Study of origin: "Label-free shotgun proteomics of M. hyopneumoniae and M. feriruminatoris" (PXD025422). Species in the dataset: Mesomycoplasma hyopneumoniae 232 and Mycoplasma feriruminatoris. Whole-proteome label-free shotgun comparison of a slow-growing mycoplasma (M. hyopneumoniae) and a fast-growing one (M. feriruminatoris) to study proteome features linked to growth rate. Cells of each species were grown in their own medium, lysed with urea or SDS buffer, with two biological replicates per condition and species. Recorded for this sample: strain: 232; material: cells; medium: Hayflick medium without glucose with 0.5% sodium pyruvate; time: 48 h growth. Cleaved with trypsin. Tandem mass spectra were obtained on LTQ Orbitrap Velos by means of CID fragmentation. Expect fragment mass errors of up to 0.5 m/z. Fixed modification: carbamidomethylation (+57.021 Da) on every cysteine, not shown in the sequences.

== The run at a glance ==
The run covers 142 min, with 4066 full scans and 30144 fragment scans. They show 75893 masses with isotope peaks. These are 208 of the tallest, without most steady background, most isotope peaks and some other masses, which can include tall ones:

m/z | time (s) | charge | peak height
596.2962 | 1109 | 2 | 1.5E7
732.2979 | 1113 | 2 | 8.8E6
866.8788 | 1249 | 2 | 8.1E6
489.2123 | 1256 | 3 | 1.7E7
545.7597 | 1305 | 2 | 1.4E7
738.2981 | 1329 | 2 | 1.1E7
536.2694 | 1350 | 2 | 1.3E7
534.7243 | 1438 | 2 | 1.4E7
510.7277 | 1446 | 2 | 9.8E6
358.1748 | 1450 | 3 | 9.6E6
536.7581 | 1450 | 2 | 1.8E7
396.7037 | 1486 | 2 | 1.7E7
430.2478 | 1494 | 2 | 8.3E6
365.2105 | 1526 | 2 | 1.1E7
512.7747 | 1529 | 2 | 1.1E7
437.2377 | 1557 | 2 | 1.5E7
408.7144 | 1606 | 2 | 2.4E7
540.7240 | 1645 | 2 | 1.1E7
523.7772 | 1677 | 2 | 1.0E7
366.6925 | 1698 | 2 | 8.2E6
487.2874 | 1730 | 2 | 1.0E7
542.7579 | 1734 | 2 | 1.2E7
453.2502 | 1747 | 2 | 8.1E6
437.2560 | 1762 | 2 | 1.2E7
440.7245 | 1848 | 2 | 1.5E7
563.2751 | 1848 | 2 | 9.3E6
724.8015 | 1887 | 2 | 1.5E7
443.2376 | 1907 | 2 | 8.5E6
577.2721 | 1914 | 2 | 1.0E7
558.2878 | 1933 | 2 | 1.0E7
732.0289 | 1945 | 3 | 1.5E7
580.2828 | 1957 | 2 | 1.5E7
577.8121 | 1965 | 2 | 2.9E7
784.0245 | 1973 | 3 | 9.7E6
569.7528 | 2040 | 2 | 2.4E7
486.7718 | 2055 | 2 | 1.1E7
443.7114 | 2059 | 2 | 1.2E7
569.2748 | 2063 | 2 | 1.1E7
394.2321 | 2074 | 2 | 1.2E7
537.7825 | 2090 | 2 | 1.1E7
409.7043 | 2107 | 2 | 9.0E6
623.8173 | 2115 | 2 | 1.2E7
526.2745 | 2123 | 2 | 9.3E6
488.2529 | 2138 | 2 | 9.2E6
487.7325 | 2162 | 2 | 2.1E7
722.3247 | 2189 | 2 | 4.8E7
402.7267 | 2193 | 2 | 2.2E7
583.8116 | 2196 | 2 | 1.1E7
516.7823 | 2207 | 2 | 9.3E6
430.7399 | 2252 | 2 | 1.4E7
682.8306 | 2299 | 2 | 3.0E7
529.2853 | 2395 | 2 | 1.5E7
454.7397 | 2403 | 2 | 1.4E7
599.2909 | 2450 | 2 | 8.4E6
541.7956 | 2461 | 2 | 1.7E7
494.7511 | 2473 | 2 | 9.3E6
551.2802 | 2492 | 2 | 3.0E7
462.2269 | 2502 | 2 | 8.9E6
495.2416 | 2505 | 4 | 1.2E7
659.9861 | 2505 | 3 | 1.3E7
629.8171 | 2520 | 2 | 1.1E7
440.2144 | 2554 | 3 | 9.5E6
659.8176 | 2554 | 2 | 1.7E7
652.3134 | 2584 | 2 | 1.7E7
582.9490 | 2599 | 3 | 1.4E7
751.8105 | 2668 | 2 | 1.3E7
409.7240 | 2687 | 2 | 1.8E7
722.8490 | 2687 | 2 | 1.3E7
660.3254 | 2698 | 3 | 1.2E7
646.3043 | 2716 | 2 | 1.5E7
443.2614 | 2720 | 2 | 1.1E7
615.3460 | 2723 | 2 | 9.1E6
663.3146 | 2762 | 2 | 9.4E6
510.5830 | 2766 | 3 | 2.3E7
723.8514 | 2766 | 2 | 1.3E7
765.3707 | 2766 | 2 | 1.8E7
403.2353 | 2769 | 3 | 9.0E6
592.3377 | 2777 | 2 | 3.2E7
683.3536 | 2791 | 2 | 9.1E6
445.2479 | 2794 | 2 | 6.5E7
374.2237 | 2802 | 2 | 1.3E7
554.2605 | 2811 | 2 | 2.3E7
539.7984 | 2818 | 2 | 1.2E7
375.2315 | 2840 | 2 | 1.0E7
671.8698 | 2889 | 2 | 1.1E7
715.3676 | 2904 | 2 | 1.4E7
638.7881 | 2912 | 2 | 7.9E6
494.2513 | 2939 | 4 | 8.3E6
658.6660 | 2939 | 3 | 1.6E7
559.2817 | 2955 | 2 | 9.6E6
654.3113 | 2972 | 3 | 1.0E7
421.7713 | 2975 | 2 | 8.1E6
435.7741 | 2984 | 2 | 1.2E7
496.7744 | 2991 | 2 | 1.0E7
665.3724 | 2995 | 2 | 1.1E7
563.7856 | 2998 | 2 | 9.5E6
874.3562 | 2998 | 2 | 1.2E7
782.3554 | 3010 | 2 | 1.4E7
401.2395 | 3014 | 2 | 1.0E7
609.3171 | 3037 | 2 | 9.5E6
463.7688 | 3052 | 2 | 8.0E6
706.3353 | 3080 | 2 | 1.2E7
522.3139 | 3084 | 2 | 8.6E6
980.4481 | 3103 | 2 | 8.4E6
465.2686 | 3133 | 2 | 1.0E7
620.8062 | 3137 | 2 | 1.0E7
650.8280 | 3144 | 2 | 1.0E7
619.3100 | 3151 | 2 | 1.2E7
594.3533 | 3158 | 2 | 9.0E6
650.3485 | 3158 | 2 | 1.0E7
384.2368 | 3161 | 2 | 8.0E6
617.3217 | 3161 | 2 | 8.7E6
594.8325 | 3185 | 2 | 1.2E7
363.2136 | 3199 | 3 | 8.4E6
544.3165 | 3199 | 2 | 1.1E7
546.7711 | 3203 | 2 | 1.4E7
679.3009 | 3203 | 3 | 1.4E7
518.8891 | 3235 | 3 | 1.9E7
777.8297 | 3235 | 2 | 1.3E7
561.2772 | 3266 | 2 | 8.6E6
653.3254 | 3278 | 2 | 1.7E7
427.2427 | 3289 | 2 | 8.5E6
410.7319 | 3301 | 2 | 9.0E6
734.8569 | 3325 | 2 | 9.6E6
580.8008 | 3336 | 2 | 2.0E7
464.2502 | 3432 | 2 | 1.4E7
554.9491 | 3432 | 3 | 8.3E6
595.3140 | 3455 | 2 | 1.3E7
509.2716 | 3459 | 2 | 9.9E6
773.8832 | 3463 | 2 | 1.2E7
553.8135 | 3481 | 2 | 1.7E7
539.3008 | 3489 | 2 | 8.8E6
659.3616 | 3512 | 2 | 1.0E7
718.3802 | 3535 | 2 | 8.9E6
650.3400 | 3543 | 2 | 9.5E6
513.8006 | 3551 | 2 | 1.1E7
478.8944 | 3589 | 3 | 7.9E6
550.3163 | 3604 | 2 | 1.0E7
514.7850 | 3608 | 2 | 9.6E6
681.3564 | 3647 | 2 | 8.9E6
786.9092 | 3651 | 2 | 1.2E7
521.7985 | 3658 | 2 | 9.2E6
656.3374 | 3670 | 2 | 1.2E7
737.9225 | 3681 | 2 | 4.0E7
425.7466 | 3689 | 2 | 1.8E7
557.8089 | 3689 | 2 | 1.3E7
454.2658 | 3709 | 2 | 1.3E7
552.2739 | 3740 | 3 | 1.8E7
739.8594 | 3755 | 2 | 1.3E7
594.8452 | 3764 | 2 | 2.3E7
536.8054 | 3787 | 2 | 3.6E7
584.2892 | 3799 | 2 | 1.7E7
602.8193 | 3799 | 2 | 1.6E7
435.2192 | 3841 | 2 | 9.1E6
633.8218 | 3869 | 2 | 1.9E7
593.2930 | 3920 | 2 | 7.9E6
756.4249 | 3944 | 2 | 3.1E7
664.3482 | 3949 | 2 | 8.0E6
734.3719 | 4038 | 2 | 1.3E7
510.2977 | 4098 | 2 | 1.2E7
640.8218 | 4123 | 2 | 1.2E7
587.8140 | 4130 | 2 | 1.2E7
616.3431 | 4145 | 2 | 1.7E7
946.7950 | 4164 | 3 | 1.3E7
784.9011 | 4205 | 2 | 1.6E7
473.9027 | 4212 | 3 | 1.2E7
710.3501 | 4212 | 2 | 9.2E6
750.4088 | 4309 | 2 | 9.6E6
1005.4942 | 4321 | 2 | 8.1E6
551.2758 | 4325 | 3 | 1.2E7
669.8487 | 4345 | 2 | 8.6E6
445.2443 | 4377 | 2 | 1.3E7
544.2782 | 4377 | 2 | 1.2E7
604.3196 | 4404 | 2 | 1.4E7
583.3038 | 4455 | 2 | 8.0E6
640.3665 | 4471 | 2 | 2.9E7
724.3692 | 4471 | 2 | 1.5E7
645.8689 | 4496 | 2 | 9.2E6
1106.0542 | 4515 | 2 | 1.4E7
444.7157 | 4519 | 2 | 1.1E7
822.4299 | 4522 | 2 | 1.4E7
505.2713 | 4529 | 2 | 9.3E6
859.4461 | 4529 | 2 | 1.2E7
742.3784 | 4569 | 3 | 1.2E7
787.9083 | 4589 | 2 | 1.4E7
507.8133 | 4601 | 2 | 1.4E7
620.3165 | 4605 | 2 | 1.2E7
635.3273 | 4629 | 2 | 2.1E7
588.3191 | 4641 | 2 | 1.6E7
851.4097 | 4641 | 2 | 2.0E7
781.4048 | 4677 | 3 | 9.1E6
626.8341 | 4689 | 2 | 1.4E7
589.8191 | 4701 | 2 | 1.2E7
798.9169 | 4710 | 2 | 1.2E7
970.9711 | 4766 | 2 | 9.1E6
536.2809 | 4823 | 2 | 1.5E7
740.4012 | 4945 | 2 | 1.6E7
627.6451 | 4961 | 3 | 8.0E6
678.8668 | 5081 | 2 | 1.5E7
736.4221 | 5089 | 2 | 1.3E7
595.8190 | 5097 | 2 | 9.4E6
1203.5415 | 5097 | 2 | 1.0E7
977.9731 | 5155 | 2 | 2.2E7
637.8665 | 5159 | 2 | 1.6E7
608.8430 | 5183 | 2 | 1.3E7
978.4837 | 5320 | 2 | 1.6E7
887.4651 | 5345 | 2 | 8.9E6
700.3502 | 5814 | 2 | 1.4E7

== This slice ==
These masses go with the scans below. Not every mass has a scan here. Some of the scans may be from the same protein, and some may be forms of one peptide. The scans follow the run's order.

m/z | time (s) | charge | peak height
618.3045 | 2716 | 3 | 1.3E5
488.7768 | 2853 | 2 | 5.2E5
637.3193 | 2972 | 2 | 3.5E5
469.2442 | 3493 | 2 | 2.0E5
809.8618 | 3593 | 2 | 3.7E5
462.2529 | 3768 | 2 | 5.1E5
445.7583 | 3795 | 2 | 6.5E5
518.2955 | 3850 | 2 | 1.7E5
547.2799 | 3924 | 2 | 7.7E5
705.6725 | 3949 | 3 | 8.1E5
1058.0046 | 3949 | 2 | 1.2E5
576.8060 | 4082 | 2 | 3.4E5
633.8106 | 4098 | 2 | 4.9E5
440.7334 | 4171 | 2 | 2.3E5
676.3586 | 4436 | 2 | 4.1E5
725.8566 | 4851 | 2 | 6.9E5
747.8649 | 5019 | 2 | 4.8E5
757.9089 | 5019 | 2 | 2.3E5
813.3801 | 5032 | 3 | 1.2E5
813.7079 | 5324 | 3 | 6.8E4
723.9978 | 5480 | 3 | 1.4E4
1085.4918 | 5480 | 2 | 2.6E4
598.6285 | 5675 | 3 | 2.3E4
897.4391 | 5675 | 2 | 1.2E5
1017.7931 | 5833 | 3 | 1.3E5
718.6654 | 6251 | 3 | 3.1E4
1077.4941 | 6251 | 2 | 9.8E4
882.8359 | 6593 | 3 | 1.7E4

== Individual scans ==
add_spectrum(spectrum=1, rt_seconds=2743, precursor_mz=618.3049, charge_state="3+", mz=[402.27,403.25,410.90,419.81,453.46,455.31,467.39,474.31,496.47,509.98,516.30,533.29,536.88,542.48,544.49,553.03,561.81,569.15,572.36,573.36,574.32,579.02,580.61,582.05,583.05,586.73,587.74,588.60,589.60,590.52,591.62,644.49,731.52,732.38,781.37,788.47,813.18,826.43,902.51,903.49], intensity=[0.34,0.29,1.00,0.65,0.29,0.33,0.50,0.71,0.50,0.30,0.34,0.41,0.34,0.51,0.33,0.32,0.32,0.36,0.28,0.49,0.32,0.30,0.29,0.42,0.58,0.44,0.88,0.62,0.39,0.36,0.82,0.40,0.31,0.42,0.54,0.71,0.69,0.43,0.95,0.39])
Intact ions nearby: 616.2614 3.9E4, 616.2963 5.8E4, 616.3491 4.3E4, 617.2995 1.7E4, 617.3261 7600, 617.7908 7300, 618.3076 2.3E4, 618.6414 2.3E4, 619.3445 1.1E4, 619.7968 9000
Peak annotations:
ion	m/z
y(3)	403.25
b(7)(2+)	419.81
y(4)	474.31
b(9)(2+)	533.29
b(10)(2+)	561.81
a(5)	572.36
y(16)(3+)	580.61
y(6)	644.49
y(7)	731.52
y(8)	788.47
y(15)(2+)	813.18
y(9)	902.51
y(9) M+1	903.49
Best candidate: NNHYAHTINGSGLAIDR, probability 99%

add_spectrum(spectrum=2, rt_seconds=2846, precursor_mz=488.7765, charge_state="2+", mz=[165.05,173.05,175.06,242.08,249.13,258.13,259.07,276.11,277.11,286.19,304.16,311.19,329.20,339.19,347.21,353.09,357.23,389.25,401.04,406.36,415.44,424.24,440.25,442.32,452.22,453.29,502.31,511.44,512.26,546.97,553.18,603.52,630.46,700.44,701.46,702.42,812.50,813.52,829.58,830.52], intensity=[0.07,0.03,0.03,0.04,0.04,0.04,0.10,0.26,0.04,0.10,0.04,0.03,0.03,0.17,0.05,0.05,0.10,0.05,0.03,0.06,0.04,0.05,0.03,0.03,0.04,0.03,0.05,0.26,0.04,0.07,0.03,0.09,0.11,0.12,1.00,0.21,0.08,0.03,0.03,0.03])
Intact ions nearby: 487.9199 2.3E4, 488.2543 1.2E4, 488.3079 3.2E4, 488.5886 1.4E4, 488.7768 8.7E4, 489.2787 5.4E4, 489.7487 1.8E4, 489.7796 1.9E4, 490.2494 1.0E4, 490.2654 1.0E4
Peak annotations:
ion	m/z
b(2)-NH3 or y(2)-NH3	259.07
b(2) or y(2)	276.11
b(3)-H2O	329.20
b(3)	347.21
y(3)	389.25
y(7)(2+)	415.44
y(4)	502.31
y(5)	630.46
y(6)	701.46
y(6) M+1	702.42
y(7)	829.58
Best candidate: FQAQIIEK, probability 99%

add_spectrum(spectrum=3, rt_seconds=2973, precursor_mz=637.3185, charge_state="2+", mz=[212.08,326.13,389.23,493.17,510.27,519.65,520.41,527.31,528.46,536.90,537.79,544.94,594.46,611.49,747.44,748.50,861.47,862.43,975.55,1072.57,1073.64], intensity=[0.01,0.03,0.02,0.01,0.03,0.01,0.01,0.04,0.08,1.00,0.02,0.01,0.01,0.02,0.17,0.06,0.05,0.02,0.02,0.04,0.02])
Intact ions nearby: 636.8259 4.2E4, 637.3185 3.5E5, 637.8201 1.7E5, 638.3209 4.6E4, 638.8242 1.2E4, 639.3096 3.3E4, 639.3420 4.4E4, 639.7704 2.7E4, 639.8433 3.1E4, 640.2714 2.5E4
Peak annotations:
ion	m/z
y(5)(2+)	326.13
y(3)	389.23
b(5)-NH3	510.27
b(5)	527.31
y(9)(2+)	536.90
y(6)	747.44
y(6) M+1	748.50
y(7)	861.47
y(7) M+1	862.43
y(9)	1072.57
y(9) M+1	1073.64
Best candidate: SNPNNPNFTLR, probability 99%

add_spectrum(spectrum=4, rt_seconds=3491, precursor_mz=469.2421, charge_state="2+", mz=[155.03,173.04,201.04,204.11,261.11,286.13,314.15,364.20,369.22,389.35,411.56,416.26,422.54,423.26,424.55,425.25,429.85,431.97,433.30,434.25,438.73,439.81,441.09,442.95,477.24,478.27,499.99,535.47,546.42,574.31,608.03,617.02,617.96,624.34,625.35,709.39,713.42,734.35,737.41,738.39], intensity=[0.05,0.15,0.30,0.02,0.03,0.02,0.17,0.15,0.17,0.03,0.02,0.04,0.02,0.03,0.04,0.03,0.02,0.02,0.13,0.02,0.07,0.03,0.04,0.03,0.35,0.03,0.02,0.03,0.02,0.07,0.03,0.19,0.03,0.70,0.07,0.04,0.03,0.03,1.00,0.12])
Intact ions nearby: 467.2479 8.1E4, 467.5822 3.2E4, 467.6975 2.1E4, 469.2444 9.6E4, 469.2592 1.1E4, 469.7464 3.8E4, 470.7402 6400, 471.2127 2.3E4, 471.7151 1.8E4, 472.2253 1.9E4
Peak annotations:
ion	m/z
a(2)	173.04
b(2)	201.04
y(2)	204.11
a(3)	286.13
b(3)	314.15
y(3)	364.20
y(6)(2+)	369.22
y(4)	477.24
y(4) M+1	478.27
b(5)	574.31
y(5)	624.34
y(5) M+1	625.35
b(6)	734.35
y(6)	737.41
y(6) M+1	738.39
Best candidate: AELFICGK, probability 99%

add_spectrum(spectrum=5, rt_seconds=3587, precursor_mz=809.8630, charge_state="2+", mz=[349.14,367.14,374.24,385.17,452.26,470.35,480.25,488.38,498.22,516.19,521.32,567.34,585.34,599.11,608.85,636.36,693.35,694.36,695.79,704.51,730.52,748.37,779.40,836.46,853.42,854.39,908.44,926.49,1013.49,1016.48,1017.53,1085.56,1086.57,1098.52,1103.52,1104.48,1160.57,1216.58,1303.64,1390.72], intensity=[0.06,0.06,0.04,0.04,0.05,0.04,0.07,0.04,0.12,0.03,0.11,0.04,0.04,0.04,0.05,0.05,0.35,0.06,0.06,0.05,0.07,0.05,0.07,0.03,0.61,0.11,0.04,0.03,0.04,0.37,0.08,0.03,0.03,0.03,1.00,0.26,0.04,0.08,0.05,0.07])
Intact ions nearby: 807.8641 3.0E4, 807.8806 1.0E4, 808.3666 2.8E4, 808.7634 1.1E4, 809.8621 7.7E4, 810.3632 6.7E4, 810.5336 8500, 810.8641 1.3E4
Peak annotations:
ion	m/z
y(3)	374.24
b(4)-H2O	385.17
a(5)	488.38
b(5)-H2O	498.22
b(5)	516.19
y(4)	521.32
b(6)-H2O	585.34
y(10)(2+)	608.85
y(5)	636.36
y(6)	693.35
y(6) M+1	694.36
y(12)(2+)	695.79
b(7)-H2O	748.37
y(7)-NH3	836.46
y(7)	853.42
y(7) M+1	854.39
b(8)-H2O	908.44
b(8)	926.49
y(8)	1016.48
y(8) M+1	1017.53
y(9)-H2O	1085.56
b(10)	1098.52
y(9)	1103.52
y(9) M+1	1104.48
y(10)	1216.58
y(11)	1303.64
y(12)	1390.72
Best candidate: EVSSISYCGDFQAR, probability 99%

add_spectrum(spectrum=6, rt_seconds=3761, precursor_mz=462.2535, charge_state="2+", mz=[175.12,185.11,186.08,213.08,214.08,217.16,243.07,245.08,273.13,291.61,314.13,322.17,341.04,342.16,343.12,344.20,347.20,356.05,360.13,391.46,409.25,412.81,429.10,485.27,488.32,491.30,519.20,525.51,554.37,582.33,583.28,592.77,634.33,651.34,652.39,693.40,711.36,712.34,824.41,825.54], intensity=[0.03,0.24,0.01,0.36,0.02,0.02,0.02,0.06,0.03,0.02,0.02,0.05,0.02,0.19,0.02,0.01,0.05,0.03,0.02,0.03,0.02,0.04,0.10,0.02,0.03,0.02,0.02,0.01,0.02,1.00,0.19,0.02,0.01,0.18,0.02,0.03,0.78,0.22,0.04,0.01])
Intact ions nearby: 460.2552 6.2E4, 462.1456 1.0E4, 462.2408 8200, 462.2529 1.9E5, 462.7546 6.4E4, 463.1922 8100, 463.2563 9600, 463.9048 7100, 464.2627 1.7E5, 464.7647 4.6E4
Peak annotations:
ion	m/z
y(1)	175.12
a(2)	185.11
b(2)	213.08
y(2)	322.17
b(3)	342.16
y(5)-H2O(2+)	347.20
y(6)(2+)	412.81
y(3)	485.27
y(4)	582.33
y(4) M+1	583.28
y(5)-H2O	693.40
y(5)	711.36
y(5) M+1	712.34
y(6)	824.41
y(6) M+1	825.54
Best candidate: VLEPYFR, probability 99%

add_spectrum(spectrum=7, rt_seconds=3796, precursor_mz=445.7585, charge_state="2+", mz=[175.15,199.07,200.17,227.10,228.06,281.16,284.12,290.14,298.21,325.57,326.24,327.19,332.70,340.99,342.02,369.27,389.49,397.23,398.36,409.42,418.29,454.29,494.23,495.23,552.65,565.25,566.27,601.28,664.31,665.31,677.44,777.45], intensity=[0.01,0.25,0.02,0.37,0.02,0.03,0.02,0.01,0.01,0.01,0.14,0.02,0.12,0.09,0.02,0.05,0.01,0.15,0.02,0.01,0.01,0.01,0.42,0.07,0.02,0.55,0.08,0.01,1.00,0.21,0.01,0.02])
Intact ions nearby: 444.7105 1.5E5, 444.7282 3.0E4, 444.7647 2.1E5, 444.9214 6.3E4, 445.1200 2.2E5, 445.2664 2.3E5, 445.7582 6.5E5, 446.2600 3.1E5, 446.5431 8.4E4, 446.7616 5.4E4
Peak annotations:
ion	m/z
a(2)	199.07
b(2)	227.10
y(2)	290.14
b(3)	326.24
y(6)(2+)	332.70
a(4)	369.27
b(4)	397.23
b(4) M+1	398.36
b(5)	454.29
y(4)	494.23
y(4) M+1	495.23
y(5)	565.25
y(5) M+1	566.27
y(6)	664.31
y(6) M+1	665.31
y(7)	777.45
Best candidate: LLVAGFDR, probability 99%

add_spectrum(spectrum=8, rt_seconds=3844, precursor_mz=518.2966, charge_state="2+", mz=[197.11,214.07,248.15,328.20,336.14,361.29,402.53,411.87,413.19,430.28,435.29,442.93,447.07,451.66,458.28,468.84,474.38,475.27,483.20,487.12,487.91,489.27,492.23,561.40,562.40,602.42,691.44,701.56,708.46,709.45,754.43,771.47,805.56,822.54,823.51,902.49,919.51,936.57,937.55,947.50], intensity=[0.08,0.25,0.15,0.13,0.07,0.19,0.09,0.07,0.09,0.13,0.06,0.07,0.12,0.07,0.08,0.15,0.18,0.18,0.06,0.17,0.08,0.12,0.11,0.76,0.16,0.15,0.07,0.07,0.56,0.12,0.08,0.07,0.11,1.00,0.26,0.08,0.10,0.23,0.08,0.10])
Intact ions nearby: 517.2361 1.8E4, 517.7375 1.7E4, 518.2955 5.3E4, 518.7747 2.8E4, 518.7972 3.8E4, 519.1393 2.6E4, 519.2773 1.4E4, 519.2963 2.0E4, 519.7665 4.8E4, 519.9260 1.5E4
Peak annotations:
ion	m/z
b(2)-NH3	197.11
b(2)	214.07
y(2)	248.15
b(3)	328.20
y(3)	361.29
y(7)(2+)	411.87
b(4)-NH3	458.28
y(8)(2+)	468.84
y(4)	474.38
b(4)	475.27
y(5)	561.40
y(6)-NH3	691.44
y(6)	708.46
y(6) M+1	709.45
b(7)-NH3	771.47
y(7)-NH3	805.56
y(7)	822.54
y(7) M+1	823.51
y(8)-NH3	919.51
y(8)	936.57
y(8) M+1	937.55
Best candidate: VNNFSLLTK, probability 99%

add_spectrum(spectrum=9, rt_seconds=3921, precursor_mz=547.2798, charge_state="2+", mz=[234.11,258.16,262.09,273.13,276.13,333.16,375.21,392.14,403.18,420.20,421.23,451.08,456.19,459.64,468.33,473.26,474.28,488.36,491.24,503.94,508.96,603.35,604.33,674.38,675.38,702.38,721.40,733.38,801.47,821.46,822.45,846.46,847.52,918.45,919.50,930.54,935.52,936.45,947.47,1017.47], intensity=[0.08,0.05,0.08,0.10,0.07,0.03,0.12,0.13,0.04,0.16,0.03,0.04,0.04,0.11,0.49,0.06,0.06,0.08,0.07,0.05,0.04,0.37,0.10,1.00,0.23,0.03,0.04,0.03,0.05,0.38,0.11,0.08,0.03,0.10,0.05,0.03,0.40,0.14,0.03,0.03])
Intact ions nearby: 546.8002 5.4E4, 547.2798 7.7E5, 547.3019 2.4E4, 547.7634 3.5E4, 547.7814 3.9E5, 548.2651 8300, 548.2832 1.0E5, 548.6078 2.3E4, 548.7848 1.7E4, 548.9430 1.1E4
Peak annotations:
ion	m/z
y(2)-H2O	258.16
b(3)	273.13
y(2)	276.13
y(3)	375.21
a(4)	392.14
b(4)-NH3	403.18
b(4)	420.20
b(4) M+1	421.23
y(8)(2+)	468.33
b(5)-H2O	473.26
b(5)-NH3	474.28
y(4)	488.36
b(5)	491.24
y(9)(2+)	503.94
y(5)	603.35
y(5) M+1	604.33
y(6)	674.38
y(6) M+1	675.38
b(7)-NH3	702.38
b(8)-NH3	801.47
y(7)	821.46
y(7) M+1	822.45
y(8)-NH3	918.45
b(9)-NH3	930.54
y(8)	935.52
y(8) M+1	936.45
b(9)	947.47
Best candidate: SANFADLVEK, probability 99%

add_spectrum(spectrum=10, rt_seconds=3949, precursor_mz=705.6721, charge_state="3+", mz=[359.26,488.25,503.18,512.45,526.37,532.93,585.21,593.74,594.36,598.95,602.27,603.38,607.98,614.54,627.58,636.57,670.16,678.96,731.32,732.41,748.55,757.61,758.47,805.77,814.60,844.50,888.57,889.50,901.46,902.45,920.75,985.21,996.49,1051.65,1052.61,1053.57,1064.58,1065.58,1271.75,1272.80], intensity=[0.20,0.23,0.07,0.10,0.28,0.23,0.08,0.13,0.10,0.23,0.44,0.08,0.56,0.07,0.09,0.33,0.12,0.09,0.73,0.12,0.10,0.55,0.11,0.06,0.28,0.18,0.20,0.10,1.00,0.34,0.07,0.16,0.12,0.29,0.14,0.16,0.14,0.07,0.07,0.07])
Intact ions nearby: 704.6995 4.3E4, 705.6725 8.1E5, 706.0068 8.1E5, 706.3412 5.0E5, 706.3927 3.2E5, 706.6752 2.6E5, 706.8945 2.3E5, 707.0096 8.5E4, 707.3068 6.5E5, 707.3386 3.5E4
Peak annotations:
ion	m/z
y(4)	488.25
b(9)(2+)	526.37
y(9)(2+)	532.93
b(10)-H2O(2+)	598.95
y(5)	602.27
y(5) M+1	603.38
b(10)(2+)	607.98
y(10)(2+)	614.54
b(11)-H2O(2+)	627.58
b(11)(2+)	636.57
y(6)	731.32
y(6) M+1	732.41
b(13)-H2O(2+)	748.55
b(13)(2+)	757.61
b(14)(2+)	814.60
y(7)	844.50
b(8)	888.57
y(8)	901.46
y(8) M+1	902.45
b(16)(2+)	920.75
b(17)(2+)	985.21
b(9)	1051.65
b(9) M+1	1052.61
y(9)	1064.58
y(9) M+1	1065.58
b(11)	1271.75
b(11) M+1	1272.80
Best candidate: SLHPLPDQYYGIENPDEK, probability 99%

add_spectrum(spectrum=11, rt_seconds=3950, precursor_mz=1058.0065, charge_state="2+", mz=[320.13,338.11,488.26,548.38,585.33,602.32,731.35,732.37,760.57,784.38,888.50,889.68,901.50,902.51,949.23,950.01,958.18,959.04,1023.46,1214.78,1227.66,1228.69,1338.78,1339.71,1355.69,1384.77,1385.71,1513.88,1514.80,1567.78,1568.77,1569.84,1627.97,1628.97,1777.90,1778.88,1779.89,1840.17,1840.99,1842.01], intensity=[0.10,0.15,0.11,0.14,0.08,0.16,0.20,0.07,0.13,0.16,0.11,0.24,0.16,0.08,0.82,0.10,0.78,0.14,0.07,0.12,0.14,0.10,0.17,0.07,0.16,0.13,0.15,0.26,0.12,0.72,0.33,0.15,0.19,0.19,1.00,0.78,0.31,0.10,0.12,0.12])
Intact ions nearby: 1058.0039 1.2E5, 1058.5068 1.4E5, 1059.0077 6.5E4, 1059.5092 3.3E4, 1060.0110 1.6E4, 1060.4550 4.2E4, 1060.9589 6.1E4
The same neutral mass as scan 10, in a different charge state and at about the same time. Shared peaks include scan 10's b(8), y(4), y(5), y(6) and y(8).
Peak annotations:
ion	m/z
b(3)-H2O	320.13
b(3)	338.11
y(4)	488.26
b(5)	548.38
y(5)-NH3	585.33
y(5)	602.32
y(6)	731.35
y(6) M+1	732.37
b(7)	760.57
y(13)(2+)	784.38
b(8)	888.50
y(15)(2+)	889.68
y(8)	901.50
y(8) M+1	902.51
y(16)-H2O(2+)	949.23
y(16)(2+)	958.18
a(9)	1023.46
b(10)	1214.78
y(10)	1227.66
y(10) M+1	1228.69
y(11)	1355.69
b(12)	1384.77
b(13)	1513.88
b(13) M+1	1514.80
y(13)	1567.78
y(13) M+1	1568.77
b(14)	1627.97
b(14) M+1	1628.97
y(15)	1777.90
y(15) M+1	1778.88
Best candidate: SLHPLPDQYYGIENPDEK, probability 99%

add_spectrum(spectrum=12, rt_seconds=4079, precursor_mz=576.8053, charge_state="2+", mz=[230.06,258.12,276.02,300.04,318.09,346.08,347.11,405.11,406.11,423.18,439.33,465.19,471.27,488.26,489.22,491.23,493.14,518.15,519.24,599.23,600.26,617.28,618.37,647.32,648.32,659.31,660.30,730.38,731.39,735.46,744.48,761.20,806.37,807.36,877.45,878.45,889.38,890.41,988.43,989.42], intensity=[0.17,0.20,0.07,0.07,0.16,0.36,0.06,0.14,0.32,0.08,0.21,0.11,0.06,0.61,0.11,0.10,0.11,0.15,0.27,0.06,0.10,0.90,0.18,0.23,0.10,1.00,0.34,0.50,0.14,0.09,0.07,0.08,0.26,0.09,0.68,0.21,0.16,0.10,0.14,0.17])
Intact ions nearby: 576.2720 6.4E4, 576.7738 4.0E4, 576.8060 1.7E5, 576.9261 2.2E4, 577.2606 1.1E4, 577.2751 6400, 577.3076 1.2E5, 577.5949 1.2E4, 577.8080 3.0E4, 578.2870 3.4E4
Peak annotations:
ion	m/z
b(2)-H2O	258.12
b(2)	276.02
y(5)-H2O(2+)	300.04
b(3)-H2O	405.11
b(3)-NH3	406.11
b(3)	423.18
y(7)(2+)	439.33
y(4)-NH3	471.27
y(4)	488.26
y(4) M+1	489.22
b(4)-H2O	518.15
b(4)-NH3	519.24
y(5)-H2O	599.23
y(5)-NH3	600.26
y(5)	617.28
y(5) M+1	618.37
b(5)-H2O	647.32
y(6)	730.38
y(6) M+1	731.39
b(6)-H2O	761.20
y(7)	877.45
y(7) M+1	878.45
b(7)-H2O	889.38
b(8)-H2O	988.43
b(8)-NH3	989.42
Best candidate: QFFLENQVK, probability 95%

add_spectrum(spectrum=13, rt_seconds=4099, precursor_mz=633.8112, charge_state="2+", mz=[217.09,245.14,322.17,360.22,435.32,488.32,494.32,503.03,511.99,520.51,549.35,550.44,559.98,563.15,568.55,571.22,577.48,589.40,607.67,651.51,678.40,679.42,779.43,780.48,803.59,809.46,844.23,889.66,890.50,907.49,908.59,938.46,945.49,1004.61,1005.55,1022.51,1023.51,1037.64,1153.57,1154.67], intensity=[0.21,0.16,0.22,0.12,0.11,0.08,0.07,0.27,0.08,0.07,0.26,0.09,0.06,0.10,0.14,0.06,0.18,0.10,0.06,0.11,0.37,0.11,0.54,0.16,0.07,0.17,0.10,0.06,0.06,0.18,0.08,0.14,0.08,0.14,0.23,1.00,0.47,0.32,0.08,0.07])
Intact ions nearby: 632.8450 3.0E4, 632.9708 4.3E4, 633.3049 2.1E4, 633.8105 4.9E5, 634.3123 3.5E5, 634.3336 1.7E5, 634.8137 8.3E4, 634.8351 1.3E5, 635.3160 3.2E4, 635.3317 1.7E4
Peak annotations:
ion	m/z
a(2)	217.09
b(2)	245.14
y(2)	322.17
b(3)	360.22
y(3)	435.32
b(4)	488.32
y(8)(2+)	511.99
y(4)	549.35
y(4) M+1	550.44
b(5)-H2O	571.22
y(9)(2+)	577.48
b(5)	589.40
y(5)	678.40
y(5) M+1	679.42
y(6)	779.43
y(6) M+1	780.48
y(7)-NH3	890.50
y(7)	907.49
y(7) M+1	908.59
b(8)	945.49
y(8)-NH3	1005.55
y(8)	1022.51
y(8) M+1	1023.51
y(9)	1153.57
Best candidate: IMDQTENLFR, probability 99%

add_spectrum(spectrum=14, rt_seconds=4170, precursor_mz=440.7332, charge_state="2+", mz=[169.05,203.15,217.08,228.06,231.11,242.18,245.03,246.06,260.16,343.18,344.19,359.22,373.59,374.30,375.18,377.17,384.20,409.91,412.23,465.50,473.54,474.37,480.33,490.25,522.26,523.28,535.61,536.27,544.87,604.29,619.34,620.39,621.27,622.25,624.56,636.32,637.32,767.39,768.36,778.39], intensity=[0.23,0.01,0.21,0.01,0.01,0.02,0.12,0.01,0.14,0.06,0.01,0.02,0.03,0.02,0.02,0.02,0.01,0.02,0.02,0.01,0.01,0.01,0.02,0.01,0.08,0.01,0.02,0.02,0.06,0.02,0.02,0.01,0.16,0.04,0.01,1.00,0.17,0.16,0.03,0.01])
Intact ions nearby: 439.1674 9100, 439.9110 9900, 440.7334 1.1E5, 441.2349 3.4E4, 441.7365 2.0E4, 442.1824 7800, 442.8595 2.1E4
Peak annotations:
ion	m/z
a(2)	217.08
y(2)-H2O	242.18
b(2)	245.03
y(2)	260.16
b(3)	359.22
y(4)	522.26
y(4) M+1	523.28
y(5)-NH3	619.34
b(5)	621.27
b(5) M+1	622.25
y(5)	636.32
y(5) M+1	637.32
y(6)	767.39
y(6) M+1	768.36
Best candidate: LMNFDLK, probability 99%

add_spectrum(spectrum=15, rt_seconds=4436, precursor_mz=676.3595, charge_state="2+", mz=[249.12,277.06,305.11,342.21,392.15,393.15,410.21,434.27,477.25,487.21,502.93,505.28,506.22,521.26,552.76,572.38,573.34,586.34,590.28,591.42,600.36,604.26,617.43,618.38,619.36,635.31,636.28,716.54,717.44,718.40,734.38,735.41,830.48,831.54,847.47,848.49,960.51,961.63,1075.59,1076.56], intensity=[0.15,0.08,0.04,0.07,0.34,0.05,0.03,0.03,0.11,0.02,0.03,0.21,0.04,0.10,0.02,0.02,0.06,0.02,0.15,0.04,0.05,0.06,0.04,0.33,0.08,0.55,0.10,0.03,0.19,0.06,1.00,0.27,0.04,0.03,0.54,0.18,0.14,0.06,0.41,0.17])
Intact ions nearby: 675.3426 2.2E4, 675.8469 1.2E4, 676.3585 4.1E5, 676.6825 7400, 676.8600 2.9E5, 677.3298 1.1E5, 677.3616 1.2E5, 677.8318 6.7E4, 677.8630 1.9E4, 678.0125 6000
Peak annotations:
ion	m/z
a(2)	249.12
b(2)	277.06
y(3)	305.11
b(3)	392.15
b(3) M+1	393.15
y(4)	434.27
a(4)	477.25
b(4)-H2O	487.21
b(4)	505.28
b(4) M+1	506.22
y(5)	521.26
a(5)	590.28
b(5)-H2O	600.36
y(6)-H2O	617.43
b(5)	618.38
b(5) M+1	619.36
y(6)	635.31
y(6) M+1	636.28
b(6)	717.44
b(6) M+1	718.40
y(7)	734.38
y(7) M+1	735.41
y(8)-NH3	830.48
y(8)	847.47
y(8) M+1	848.49
y(9)	960.51
y(9) M+1	961.63
y(10)	1075.59
y(10) M+1	1076.56
Best candidate: YLDLLVNSESAK, probability 99%

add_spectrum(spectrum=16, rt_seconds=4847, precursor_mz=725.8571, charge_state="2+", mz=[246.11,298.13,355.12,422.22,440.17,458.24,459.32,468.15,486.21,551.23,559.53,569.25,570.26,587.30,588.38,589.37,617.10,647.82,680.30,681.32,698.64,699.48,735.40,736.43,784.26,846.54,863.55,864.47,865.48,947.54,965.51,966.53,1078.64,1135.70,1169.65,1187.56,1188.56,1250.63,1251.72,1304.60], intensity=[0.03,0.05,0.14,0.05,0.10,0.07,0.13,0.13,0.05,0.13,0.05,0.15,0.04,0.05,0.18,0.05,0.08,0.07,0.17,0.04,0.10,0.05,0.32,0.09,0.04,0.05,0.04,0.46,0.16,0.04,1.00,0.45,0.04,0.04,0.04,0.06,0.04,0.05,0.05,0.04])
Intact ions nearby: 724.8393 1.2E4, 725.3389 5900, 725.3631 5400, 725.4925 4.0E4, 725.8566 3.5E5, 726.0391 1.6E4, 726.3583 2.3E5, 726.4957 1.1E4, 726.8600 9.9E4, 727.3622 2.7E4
Peak annotations:
ion	m/z
y(2)	246.11
b(3)-H2O	298.13
b(4)-H2O	355.12
a(5)	458.24
y(4)	459.32
b(5)-H2O	468.15
b(5)	486.21
b(6)-H2O	569.25
b(6)	587.30
y(5)	588.38
y(5) M+1	589.37
y(11)-H2O(2+)	617.10
y(6)	735.40
y(6) M+1	736.43
y(7)-H2O	846.54
b(8)	863.55
y(7)	864.47
y(7) M+1	865.48
y(8)-H2O	947.54
y(8)	965.51
y(8) M+1	966.53
y(9)	1078.64
y(10)	1135.70
b(11)-H2O	1187.56
y(11)	1250.63
b(12)	1304.60
Best candidate: EADGLTEFENVVK, probability 99%

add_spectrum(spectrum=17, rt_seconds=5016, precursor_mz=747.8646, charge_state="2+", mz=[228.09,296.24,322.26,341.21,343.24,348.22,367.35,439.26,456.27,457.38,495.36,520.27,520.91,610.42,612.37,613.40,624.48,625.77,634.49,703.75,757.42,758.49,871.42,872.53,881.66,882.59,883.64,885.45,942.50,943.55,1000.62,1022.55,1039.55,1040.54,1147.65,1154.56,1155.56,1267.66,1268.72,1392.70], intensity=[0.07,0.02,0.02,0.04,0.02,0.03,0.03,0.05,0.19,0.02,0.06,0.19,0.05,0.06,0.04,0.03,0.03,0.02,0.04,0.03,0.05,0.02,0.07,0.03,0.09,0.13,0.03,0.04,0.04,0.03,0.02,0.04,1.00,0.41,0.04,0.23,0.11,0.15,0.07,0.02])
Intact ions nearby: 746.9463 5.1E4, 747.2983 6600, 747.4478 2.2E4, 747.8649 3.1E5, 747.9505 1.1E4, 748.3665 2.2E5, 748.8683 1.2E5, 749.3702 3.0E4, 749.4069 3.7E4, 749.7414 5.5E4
Peak annotations:
ion	m/z
b(2)	228.09
b(3)	341.21
y(3)	348.22
b(4)-NH3	439.26
b(4)	456.27
b(4) M+1	457.38
y(4)	495.36
y(9)(2+)	520.27
y(5)	610.42
b(6)	624.48
y(11)(2+)	634.49
y(6)	757.42
y(6) M+1	758.49
y(7)	871.42
y(7) M+1	872.53
b(8)	885.45
y(8)	942.50
y(8) M+1	943.55
b(9)	1000.62
y(9)-NH3	1022.55
y(9)	1039.55
y(9) M+1	1040.54
b(10)	1147.65
y(10)	1154.56
y(10) M+1	1155.56
y(11)	1267.66
y(11) M+1	1268.72
Best candidate: LNLDPANFDFSNK, probability 99%

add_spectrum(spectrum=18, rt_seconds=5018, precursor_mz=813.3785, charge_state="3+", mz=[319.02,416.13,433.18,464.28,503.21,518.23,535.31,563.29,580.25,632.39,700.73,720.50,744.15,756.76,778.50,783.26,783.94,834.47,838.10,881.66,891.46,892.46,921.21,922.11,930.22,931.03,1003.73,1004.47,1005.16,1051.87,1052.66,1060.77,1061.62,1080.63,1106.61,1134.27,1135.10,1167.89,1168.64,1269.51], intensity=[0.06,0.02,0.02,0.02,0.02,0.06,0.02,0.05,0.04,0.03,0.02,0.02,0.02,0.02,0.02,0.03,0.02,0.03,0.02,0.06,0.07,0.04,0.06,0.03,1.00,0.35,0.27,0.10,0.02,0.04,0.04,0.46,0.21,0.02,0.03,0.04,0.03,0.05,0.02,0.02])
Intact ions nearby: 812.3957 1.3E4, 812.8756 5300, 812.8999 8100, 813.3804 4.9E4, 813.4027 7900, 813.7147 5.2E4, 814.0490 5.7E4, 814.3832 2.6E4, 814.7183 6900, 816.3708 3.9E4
Peak annotations:
ion	m/z
b(3)	319.02
b(4)-NH3	416.13
b(4)	433.18
y(4)	503.21
b(5)-NH3	563.29
b(5)	580.25
y(5)	632.39
y(12)(2+)	744.15
b(8)-NH3	834.47
y(14)(2+)	838.10
y(15)(2+)	881.66
y(16)(2+)	930.22
y(17)(2+)	1003.73
y(18)(2+)	1060.77
y(19)(2+)	1134.27
Best candidate: NGFNFPSSTFEHDNLVEINEK, probability 90%

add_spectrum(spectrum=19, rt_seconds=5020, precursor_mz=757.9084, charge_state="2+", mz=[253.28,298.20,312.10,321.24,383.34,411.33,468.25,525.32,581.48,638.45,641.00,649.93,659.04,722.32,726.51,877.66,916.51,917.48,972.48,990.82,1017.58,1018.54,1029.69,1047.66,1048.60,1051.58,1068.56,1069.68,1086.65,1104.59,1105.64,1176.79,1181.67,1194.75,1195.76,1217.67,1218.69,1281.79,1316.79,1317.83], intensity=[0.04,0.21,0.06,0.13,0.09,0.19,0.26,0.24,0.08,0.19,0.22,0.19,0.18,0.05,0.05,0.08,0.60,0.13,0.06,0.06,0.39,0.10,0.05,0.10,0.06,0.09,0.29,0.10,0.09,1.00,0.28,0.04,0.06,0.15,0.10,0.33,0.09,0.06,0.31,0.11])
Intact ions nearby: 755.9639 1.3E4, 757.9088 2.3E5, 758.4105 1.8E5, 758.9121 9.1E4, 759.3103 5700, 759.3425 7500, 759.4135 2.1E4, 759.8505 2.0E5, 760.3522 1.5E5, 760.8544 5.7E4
Peak annotations:
ion	m/z
b(3)	298.20
y(3)	321.24
a(4)	383.34
b(4)	411.33
y(4)	468.25
y(5)	525.32
b(6)-H2O	581.48
y(6)	638.45
y(12)-H2O(2+)	649.93
y(12)(2+)	659.04
b(8)	877.66
y(8)	916.51
y(8) M+1	917.48
b(9)-H2O	972.48
y(9)	1017.58
y(9) M+1	1018.54
b(10)-H2O	1029.69
b(10)	1047.66
b(10) M+1	1048.60
y(10)-H2O	1086.65
y(10)	1104.59
y(10) M+1	1105.64
b(11)-H2O	1176.79
b(11)	1194.75
b(11) M+1	1195.76
y(11)	1217.67
y(11) M+1	1218.69
b(12)	1281.79
y(12)	1316.79
y(12) M+1	1317.83
Best candidate: VVVLSTYDLGFSSK, probability 99%

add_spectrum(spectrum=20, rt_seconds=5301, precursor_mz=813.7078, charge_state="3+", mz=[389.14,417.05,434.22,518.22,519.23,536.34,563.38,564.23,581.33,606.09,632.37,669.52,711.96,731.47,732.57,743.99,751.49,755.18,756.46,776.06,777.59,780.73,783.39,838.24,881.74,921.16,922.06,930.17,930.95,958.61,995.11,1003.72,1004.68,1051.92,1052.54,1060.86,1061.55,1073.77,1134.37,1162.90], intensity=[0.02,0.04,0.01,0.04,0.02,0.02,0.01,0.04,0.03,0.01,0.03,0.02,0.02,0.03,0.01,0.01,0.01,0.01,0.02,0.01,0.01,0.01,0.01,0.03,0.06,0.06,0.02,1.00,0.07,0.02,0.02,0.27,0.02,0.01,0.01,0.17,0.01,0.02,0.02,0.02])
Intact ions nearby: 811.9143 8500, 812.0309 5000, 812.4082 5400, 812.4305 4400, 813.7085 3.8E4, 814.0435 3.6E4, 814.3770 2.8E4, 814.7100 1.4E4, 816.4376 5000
Against scan 18, the neutral mass is about 0.99 Da heavier. Recurring here: that scan's y(5), y(14)(2+), y(15)(2+), y(16)(2+), y(17)(2+) and y(18)(2+).
Peak annotations:
ion	m/z
b(5)-NH3	564.23
b(5)	581.33
y(5)	632.37
y(17)(3+)	669.52
y(6)	731.47
y(6) M+1	732.57
y(14)(2+)	838.24
y(15)(2+)	881.74
y(16)-H2O(2+)	921.16
y(16)(2+)	930.17
y(17)(2+)	1003.72
y(18)(2+)	1060.86
Best candidate: NGFN[Deamidated]FPSSTFEHDNLVEINEK, probability 50%; alternatively N[Deamidated]GFNFPSSTFEHDNLVEINEK, probability 40%

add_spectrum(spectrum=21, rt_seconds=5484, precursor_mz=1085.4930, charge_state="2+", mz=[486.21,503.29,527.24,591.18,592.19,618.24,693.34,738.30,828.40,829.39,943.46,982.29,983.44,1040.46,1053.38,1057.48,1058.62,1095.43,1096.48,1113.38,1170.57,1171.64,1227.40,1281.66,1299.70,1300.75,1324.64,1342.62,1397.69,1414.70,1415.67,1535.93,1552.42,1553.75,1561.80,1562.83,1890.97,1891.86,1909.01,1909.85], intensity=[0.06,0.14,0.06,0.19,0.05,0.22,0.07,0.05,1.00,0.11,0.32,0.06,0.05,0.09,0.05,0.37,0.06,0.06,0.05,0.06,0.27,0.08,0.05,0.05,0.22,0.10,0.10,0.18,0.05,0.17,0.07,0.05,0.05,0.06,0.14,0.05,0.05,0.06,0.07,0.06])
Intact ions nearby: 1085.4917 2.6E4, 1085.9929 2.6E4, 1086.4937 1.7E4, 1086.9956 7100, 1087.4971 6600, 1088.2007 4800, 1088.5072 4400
Peak annotations:
ion	m/z
y(4)-NH3	486.21
y(4)	503.29
b(5)-H2O	591.18
y(5)	618.24
b(6)-H2O	738.30
y(7)	828.40
y(7) M+1	829.39
y(8)	943.46
b(8)-H2O	982.29
y(9)-NH3	1040.46
y(9)	1057.48
y(9) M+1	1058.62
b(9)-H2O	1095.43
b(9)	1113.38
y(10)	1170.57
y(10) M+1	1171.64
b(10)	1227.40
y(11)-H2O	1281.66
y(11)	1299.70
y(11) M+1	1300.75
b(11)-H2O	1324.64
b(11)	1342.62
y(12)-NH3	1397.69
y(12)	1414.70
y(12) M+1	1415.67
b(13)	1552.42
y(13)	1561.80
y(13) M+1	1562.83
b(16)-H2O	1890.97
b(16)	1909.01
b(16) M+1	1909.85
Best candidate: EFANM[Oxidation]FDELNDPIDQLSR, probability 99%

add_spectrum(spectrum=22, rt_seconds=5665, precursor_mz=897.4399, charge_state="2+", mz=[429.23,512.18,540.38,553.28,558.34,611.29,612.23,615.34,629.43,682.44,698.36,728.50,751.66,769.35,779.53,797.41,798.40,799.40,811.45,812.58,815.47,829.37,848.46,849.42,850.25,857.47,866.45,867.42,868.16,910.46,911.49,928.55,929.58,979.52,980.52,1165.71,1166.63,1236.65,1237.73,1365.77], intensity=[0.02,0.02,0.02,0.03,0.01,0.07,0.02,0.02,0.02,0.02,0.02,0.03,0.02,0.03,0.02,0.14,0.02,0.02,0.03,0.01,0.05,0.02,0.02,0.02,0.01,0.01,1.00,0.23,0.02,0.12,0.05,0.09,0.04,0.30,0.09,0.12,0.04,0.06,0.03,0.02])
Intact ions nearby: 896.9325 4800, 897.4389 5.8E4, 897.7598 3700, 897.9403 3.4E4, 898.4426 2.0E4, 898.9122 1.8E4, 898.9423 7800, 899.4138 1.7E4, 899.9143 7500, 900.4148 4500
Peak annotations:
ion	m/z
b(5)-H2O	540.38
y(4)	553.28
b(5)	558.34
b(6)-H2O	611.29
b(6)-H2O M+1	612.23
y(6)	769.35
b(7)-H2O or y(13)(2+)	797.41
b(7)	815.47
y(7)-H2O	848.46
y(7)-NH3	849.42
y(7)	866.45
y(7) M+1	867.42
b(8)-H2O	910.46
b(8)-H2O M+1	911.49
b(8)	928.55
b(8) M+1	929.58
y(8)	979.52
y(8) M+1	980.52
y(9)	1165.71
y(9) M+1	1166.63
y(10)	1236.65
y(10) M+1	1237.73
Best candidate: TVDLEAWLPSENTYR, probability 99%

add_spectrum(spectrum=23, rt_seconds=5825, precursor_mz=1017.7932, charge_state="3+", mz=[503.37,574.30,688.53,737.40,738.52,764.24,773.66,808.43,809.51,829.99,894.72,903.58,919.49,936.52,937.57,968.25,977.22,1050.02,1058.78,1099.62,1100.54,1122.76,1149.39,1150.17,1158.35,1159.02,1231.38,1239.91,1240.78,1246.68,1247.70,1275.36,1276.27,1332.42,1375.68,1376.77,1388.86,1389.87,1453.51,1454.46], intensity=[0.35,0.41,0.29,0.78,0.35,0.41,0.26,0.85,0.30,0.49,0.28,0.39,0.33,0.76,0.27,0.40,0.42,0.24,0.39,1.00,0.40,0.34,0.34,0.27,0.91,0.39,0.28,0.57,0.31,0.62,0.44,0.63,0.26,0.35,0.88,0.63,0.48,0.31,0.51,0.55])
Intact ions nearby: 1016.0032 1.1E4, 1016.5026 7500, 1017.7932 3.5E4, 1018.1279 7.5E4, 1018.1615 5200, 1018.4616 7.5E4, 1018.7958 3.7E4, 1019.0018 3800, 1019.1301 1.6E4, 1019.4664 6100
Peak annotations:
ion	m/z
y(4)	503.37
y(5)	574.30
b(12)(2+) or y(11)(2+)	688.53
y(6)	737.40
y(6) M+1	738.52
b(14)-H2O(2+) or b(14)-NH3(2+)	773.66
y(7)	808.43
y(7) M+1	809.51
b(16)-H2O(2+) or b(16)-NH3(2+)	894.72
b(16)(2+)	903.58
y(8)	936.52
y(8) M+1	937.57
y(16)(2+) or b(17)(2+)	977.22
b(18)(2+)	1058.78
y(9)	1099.62
y(9) M+1	1100.54
b(19)(2+)	1122.76
b(20)(2+)	1158.35
b(21)-NH3(2+)	1231.38
b(21)(2+)	1239.91
y(10)	1246.68
y(10) M+1	1247.70
b(22)(2+)	1275.36
b(23)(2+)	1332.42
y(11)	1375.68
y(11) M+1	1376.77
b(24)(2+)	1388.86
b(25)(2+)	1453.51
Best candidate: NEGFDSTHNPEFTSIEFYQAYANLEK, probability 99%

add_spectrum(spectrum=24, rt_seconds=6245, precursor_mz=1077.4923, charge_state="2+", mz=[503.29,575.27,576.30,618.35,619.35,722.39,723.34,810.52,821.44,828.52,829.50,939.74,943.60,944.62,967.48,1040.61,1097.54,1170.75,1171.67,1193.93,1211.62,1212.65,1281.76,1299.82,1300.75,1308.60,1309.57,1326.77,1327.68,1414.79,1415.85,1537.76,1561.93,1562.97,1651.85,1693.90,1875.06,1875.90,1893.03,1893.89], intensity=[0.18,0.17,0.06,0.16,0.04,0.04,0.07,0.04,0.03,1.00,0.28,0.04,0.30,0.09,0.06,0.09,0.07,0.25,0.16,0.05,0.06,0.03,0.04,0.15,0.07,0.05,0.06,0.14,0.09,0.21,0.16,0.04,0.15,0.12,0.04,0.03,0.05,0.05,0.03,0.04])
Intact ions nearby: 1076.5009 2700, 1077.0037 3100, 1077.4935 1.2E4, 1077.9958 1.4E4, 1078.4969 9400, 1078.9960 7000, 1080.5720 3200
Relative to scan 21, this peptide measures about 16.00 Da lighter. Shared peaks include scan 21's y(4), y(5), y(7), y(8), y(10), y(11), y(12) and y(13). Shifted by that mass: that scan's b(9) to 1097.54, b(10) to 1211.62, b(11) to 1326.77, b(16) to 1893.03.
Peak annotations:
ion	m/z
y(4)	503.29
b(5)-H2O	575.27
y(5)	618.35
y(5) M+1	619.35
b(6)-H2O	722.39
b(6)-NH3	723.34
y(7)-H2O	810.52
y(7)	828.52
y(7) M+1	829.50
y(16)(2+)	939.74
y(8)	943.60
y(8) M+1	944.62
b(8)-NH3	967.48
y(9)-NH3	1040.61
b(9)	1097.54
y(10)	1170.75
y(10) M+1	1171.67
b(10)	1211.62
b(10) M+1	1212.65
y(11)-H2O	1281.76
y(11)	1299.82
y(11) M+1	1300.75
b(11)-H2O	1308.60
b(11)-NH3	1309.57
b(11)	1326.77
b(11) M+1	1327.68
y(12)	1414.79
y(12) M+1	1415.85
y(13)	1561.93
y(13) M+1	1562.97
b(14)	1651.85
b(16)-H2O	1875.06
b(16)	1893.03
b(16) M+1	1893.89
Best candidate: EFANMFDELNDPIDQLSR, probability 99%

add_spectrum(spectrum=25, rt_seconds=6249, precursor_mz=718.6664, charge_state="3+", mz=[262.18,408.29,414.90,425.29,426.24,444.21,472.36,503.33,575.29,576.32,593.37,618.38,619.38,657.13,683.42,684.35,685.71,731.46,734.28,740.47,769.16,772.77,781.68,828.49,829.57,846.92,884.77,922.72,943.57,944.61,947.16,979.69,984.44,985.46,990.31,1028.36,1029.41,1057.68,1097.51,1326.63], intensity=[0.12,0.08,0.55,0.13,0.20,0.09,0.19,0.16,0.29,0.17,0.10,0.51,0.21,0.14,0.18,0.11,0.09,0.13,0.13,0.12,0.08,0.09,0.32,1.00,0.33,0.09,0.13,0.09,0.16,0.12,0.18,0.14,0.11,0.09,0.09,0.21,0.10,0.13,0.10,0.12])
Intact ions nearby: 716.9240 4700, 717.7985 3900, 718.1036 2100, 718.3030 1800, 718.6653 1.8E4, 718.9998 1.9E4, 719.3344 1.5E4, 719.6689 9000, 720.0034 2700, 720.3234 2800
The same neutral mass as scan 24, at another charge and at about the same time. Recurring here: scan 24's b(9), b(11), y(4), y(5), y(7) and y(8).
Peak annotations:
ion	m/z
y(2)	262.18
y(7)(2+)	414.90
b(4)-H2O	444.21
y(8)(2+)	472.36
y(4)	503.33
b(5)-H2O	575.29
b(5)	593.37
y(5)	618.38
y(5) M+1	619.38
y(6)	731.46
b(6)	740.47
b(13)(2+)	769.16
y(13)(2+)	781.68
y(7)	828.49
y(7) M+1	829.57
y(14)(2+)	846.92
y(8)	943.57
y(8) M+1	944.61
b(16)(2+)	947.16
b(8)	984.44
b(8) M+1	985.46
y(9)	1057.68
b(9)	1097.51
b(11)	1326.63
Best candidate: EFANMFDELNDPIDQLSR, probability 99%

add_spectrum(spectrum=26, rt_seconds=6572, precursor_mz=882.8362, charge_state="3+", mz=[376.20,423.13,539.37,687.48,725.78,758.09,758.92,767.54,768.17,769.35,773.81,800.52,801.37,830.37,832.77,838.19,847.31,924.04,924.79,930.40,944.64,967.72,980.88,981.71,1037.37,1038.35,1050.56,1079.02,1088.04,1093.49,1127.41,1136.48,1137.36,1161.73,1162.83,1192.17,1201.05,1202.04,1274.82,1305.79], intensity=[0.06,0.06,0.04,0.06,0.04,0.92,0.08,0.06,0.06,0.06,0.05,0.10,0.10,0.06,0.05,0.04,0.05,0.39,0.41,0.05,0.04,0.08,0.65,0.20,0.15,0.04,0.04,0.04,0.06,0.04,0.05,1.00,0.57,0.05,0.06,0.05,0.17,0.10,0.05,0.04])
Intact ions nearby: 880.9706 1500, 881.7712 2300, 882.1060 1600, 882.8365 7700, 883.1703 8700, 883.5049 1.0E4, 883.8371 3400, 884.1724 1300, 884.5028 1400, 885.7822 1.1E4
Peak annotations:
ion	m/z
b(3)	376.20
b(6)	687.48
y(20)(3+)	725.78
y(21)(3+)	758.09
y(14)(2+)	768.17
b(7)	800.52
y(17)(2+)	924.04
y(9)	967.72
y(18)(2+)	980.88
y(19)(2+)	1037.37
y(20)(2+)	1088.04
y(21)-H2O(2+)	1127.41
y(21)(2+)	1136.48
y(11)	1161.73
y(22)(2+)	1201.05
y(12)	1274.82
Best candidate: FVEPTLINPTFIIGHPIEISPLAK, probability 90%

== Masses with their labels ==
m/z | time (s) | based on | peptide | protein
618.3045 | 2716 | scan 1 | NNHYAHTINGSGLAIDR | serS
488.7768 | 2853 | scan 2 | FQAQIIEK | lysS
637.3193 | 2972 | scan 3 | SNPNNPNFTLR | lysS
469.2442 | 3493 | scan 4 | AELFICGK | lysS
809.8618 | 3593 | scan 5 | EVSSISYCGDFQAR | serS
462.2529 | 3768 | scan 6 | VLEPYFR | serS
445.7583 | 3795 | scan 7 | LLVAGFDR | lysS
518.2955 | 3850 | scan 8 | VNNFSLLTK | lysS
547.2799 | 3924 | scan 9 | SANFADLVEK | lysS
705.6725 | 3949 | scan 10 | SLHPLPDQYYGIENPDEK | lysS
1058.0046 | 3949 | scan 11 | SLHPLPDQYYGIENPDEK | lysS
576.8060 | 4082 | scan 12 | QFFLENQVK | a variant or close relative of lysS
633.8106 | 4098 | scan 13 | IMDQTENLFR | lysS
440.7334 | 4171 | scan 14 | LMNFDLK | lysS
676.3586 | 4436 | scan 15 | YLDLLVNSESAK | lysS
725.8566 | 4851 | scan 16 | EADGLTEFENVVK | serS
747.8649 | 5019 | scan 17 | LNLDPANFDFSNK | lysS
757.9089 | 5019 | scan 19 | VVVLSTYDLGFSSK | serS
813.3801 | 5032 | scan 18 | NGFNFPSSTFEHDNLVEINEK | lysS
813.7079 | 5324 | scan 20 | NGFN[Deamidated]FPSSTFEHDNLVEINEK (site uncertain) | lysS
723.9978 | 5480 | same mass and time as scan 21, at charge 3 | EFANM[Oxidation]FDELNDPIDQLSR | lysS
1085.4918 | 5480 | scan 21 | EFANM[Oxidation]FDELNDPIDQLSR | lysS
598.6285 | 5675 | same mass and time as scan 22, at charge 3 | TVDLEAWLPSENTYR | serS
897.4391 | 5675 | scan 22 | TVDLEAWLPSENTYR | serS
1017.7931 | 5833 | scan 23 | NEGFDSTHNPEFTSIEFYQAYANLEK | lysS
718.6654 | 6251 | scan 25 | EFANMFDELNDPIDQLSR | lysS
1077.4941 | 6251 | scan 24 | EFANMFDELNDPIDQLSR | lysS
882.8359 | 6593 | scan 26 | FVEPTLINPTFIIGHPIEISPLAK | lysS

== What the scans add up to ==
- Scans 1, 5, 6, 16, 19 and 22: 6 peptides of Serine--tRNA ligase (serS, Q601S3, Mesomycoplasma hyopneumoniae). These scans cover residues 289-301, 316-329, 331-359, 370-386 and 407-413 of its 413 residues.
- Scans 2, 3, 4, 7, 8, 9, 10, 11, 12, 13, 14, 15, 17, 18, 20, 21, 23, 24, 25 and 26: 16 peptides of Lysine--tRNA ligase (lysS, Q4A8F8, Mesomycoplasma hyopneumoniae) or of its close relatives.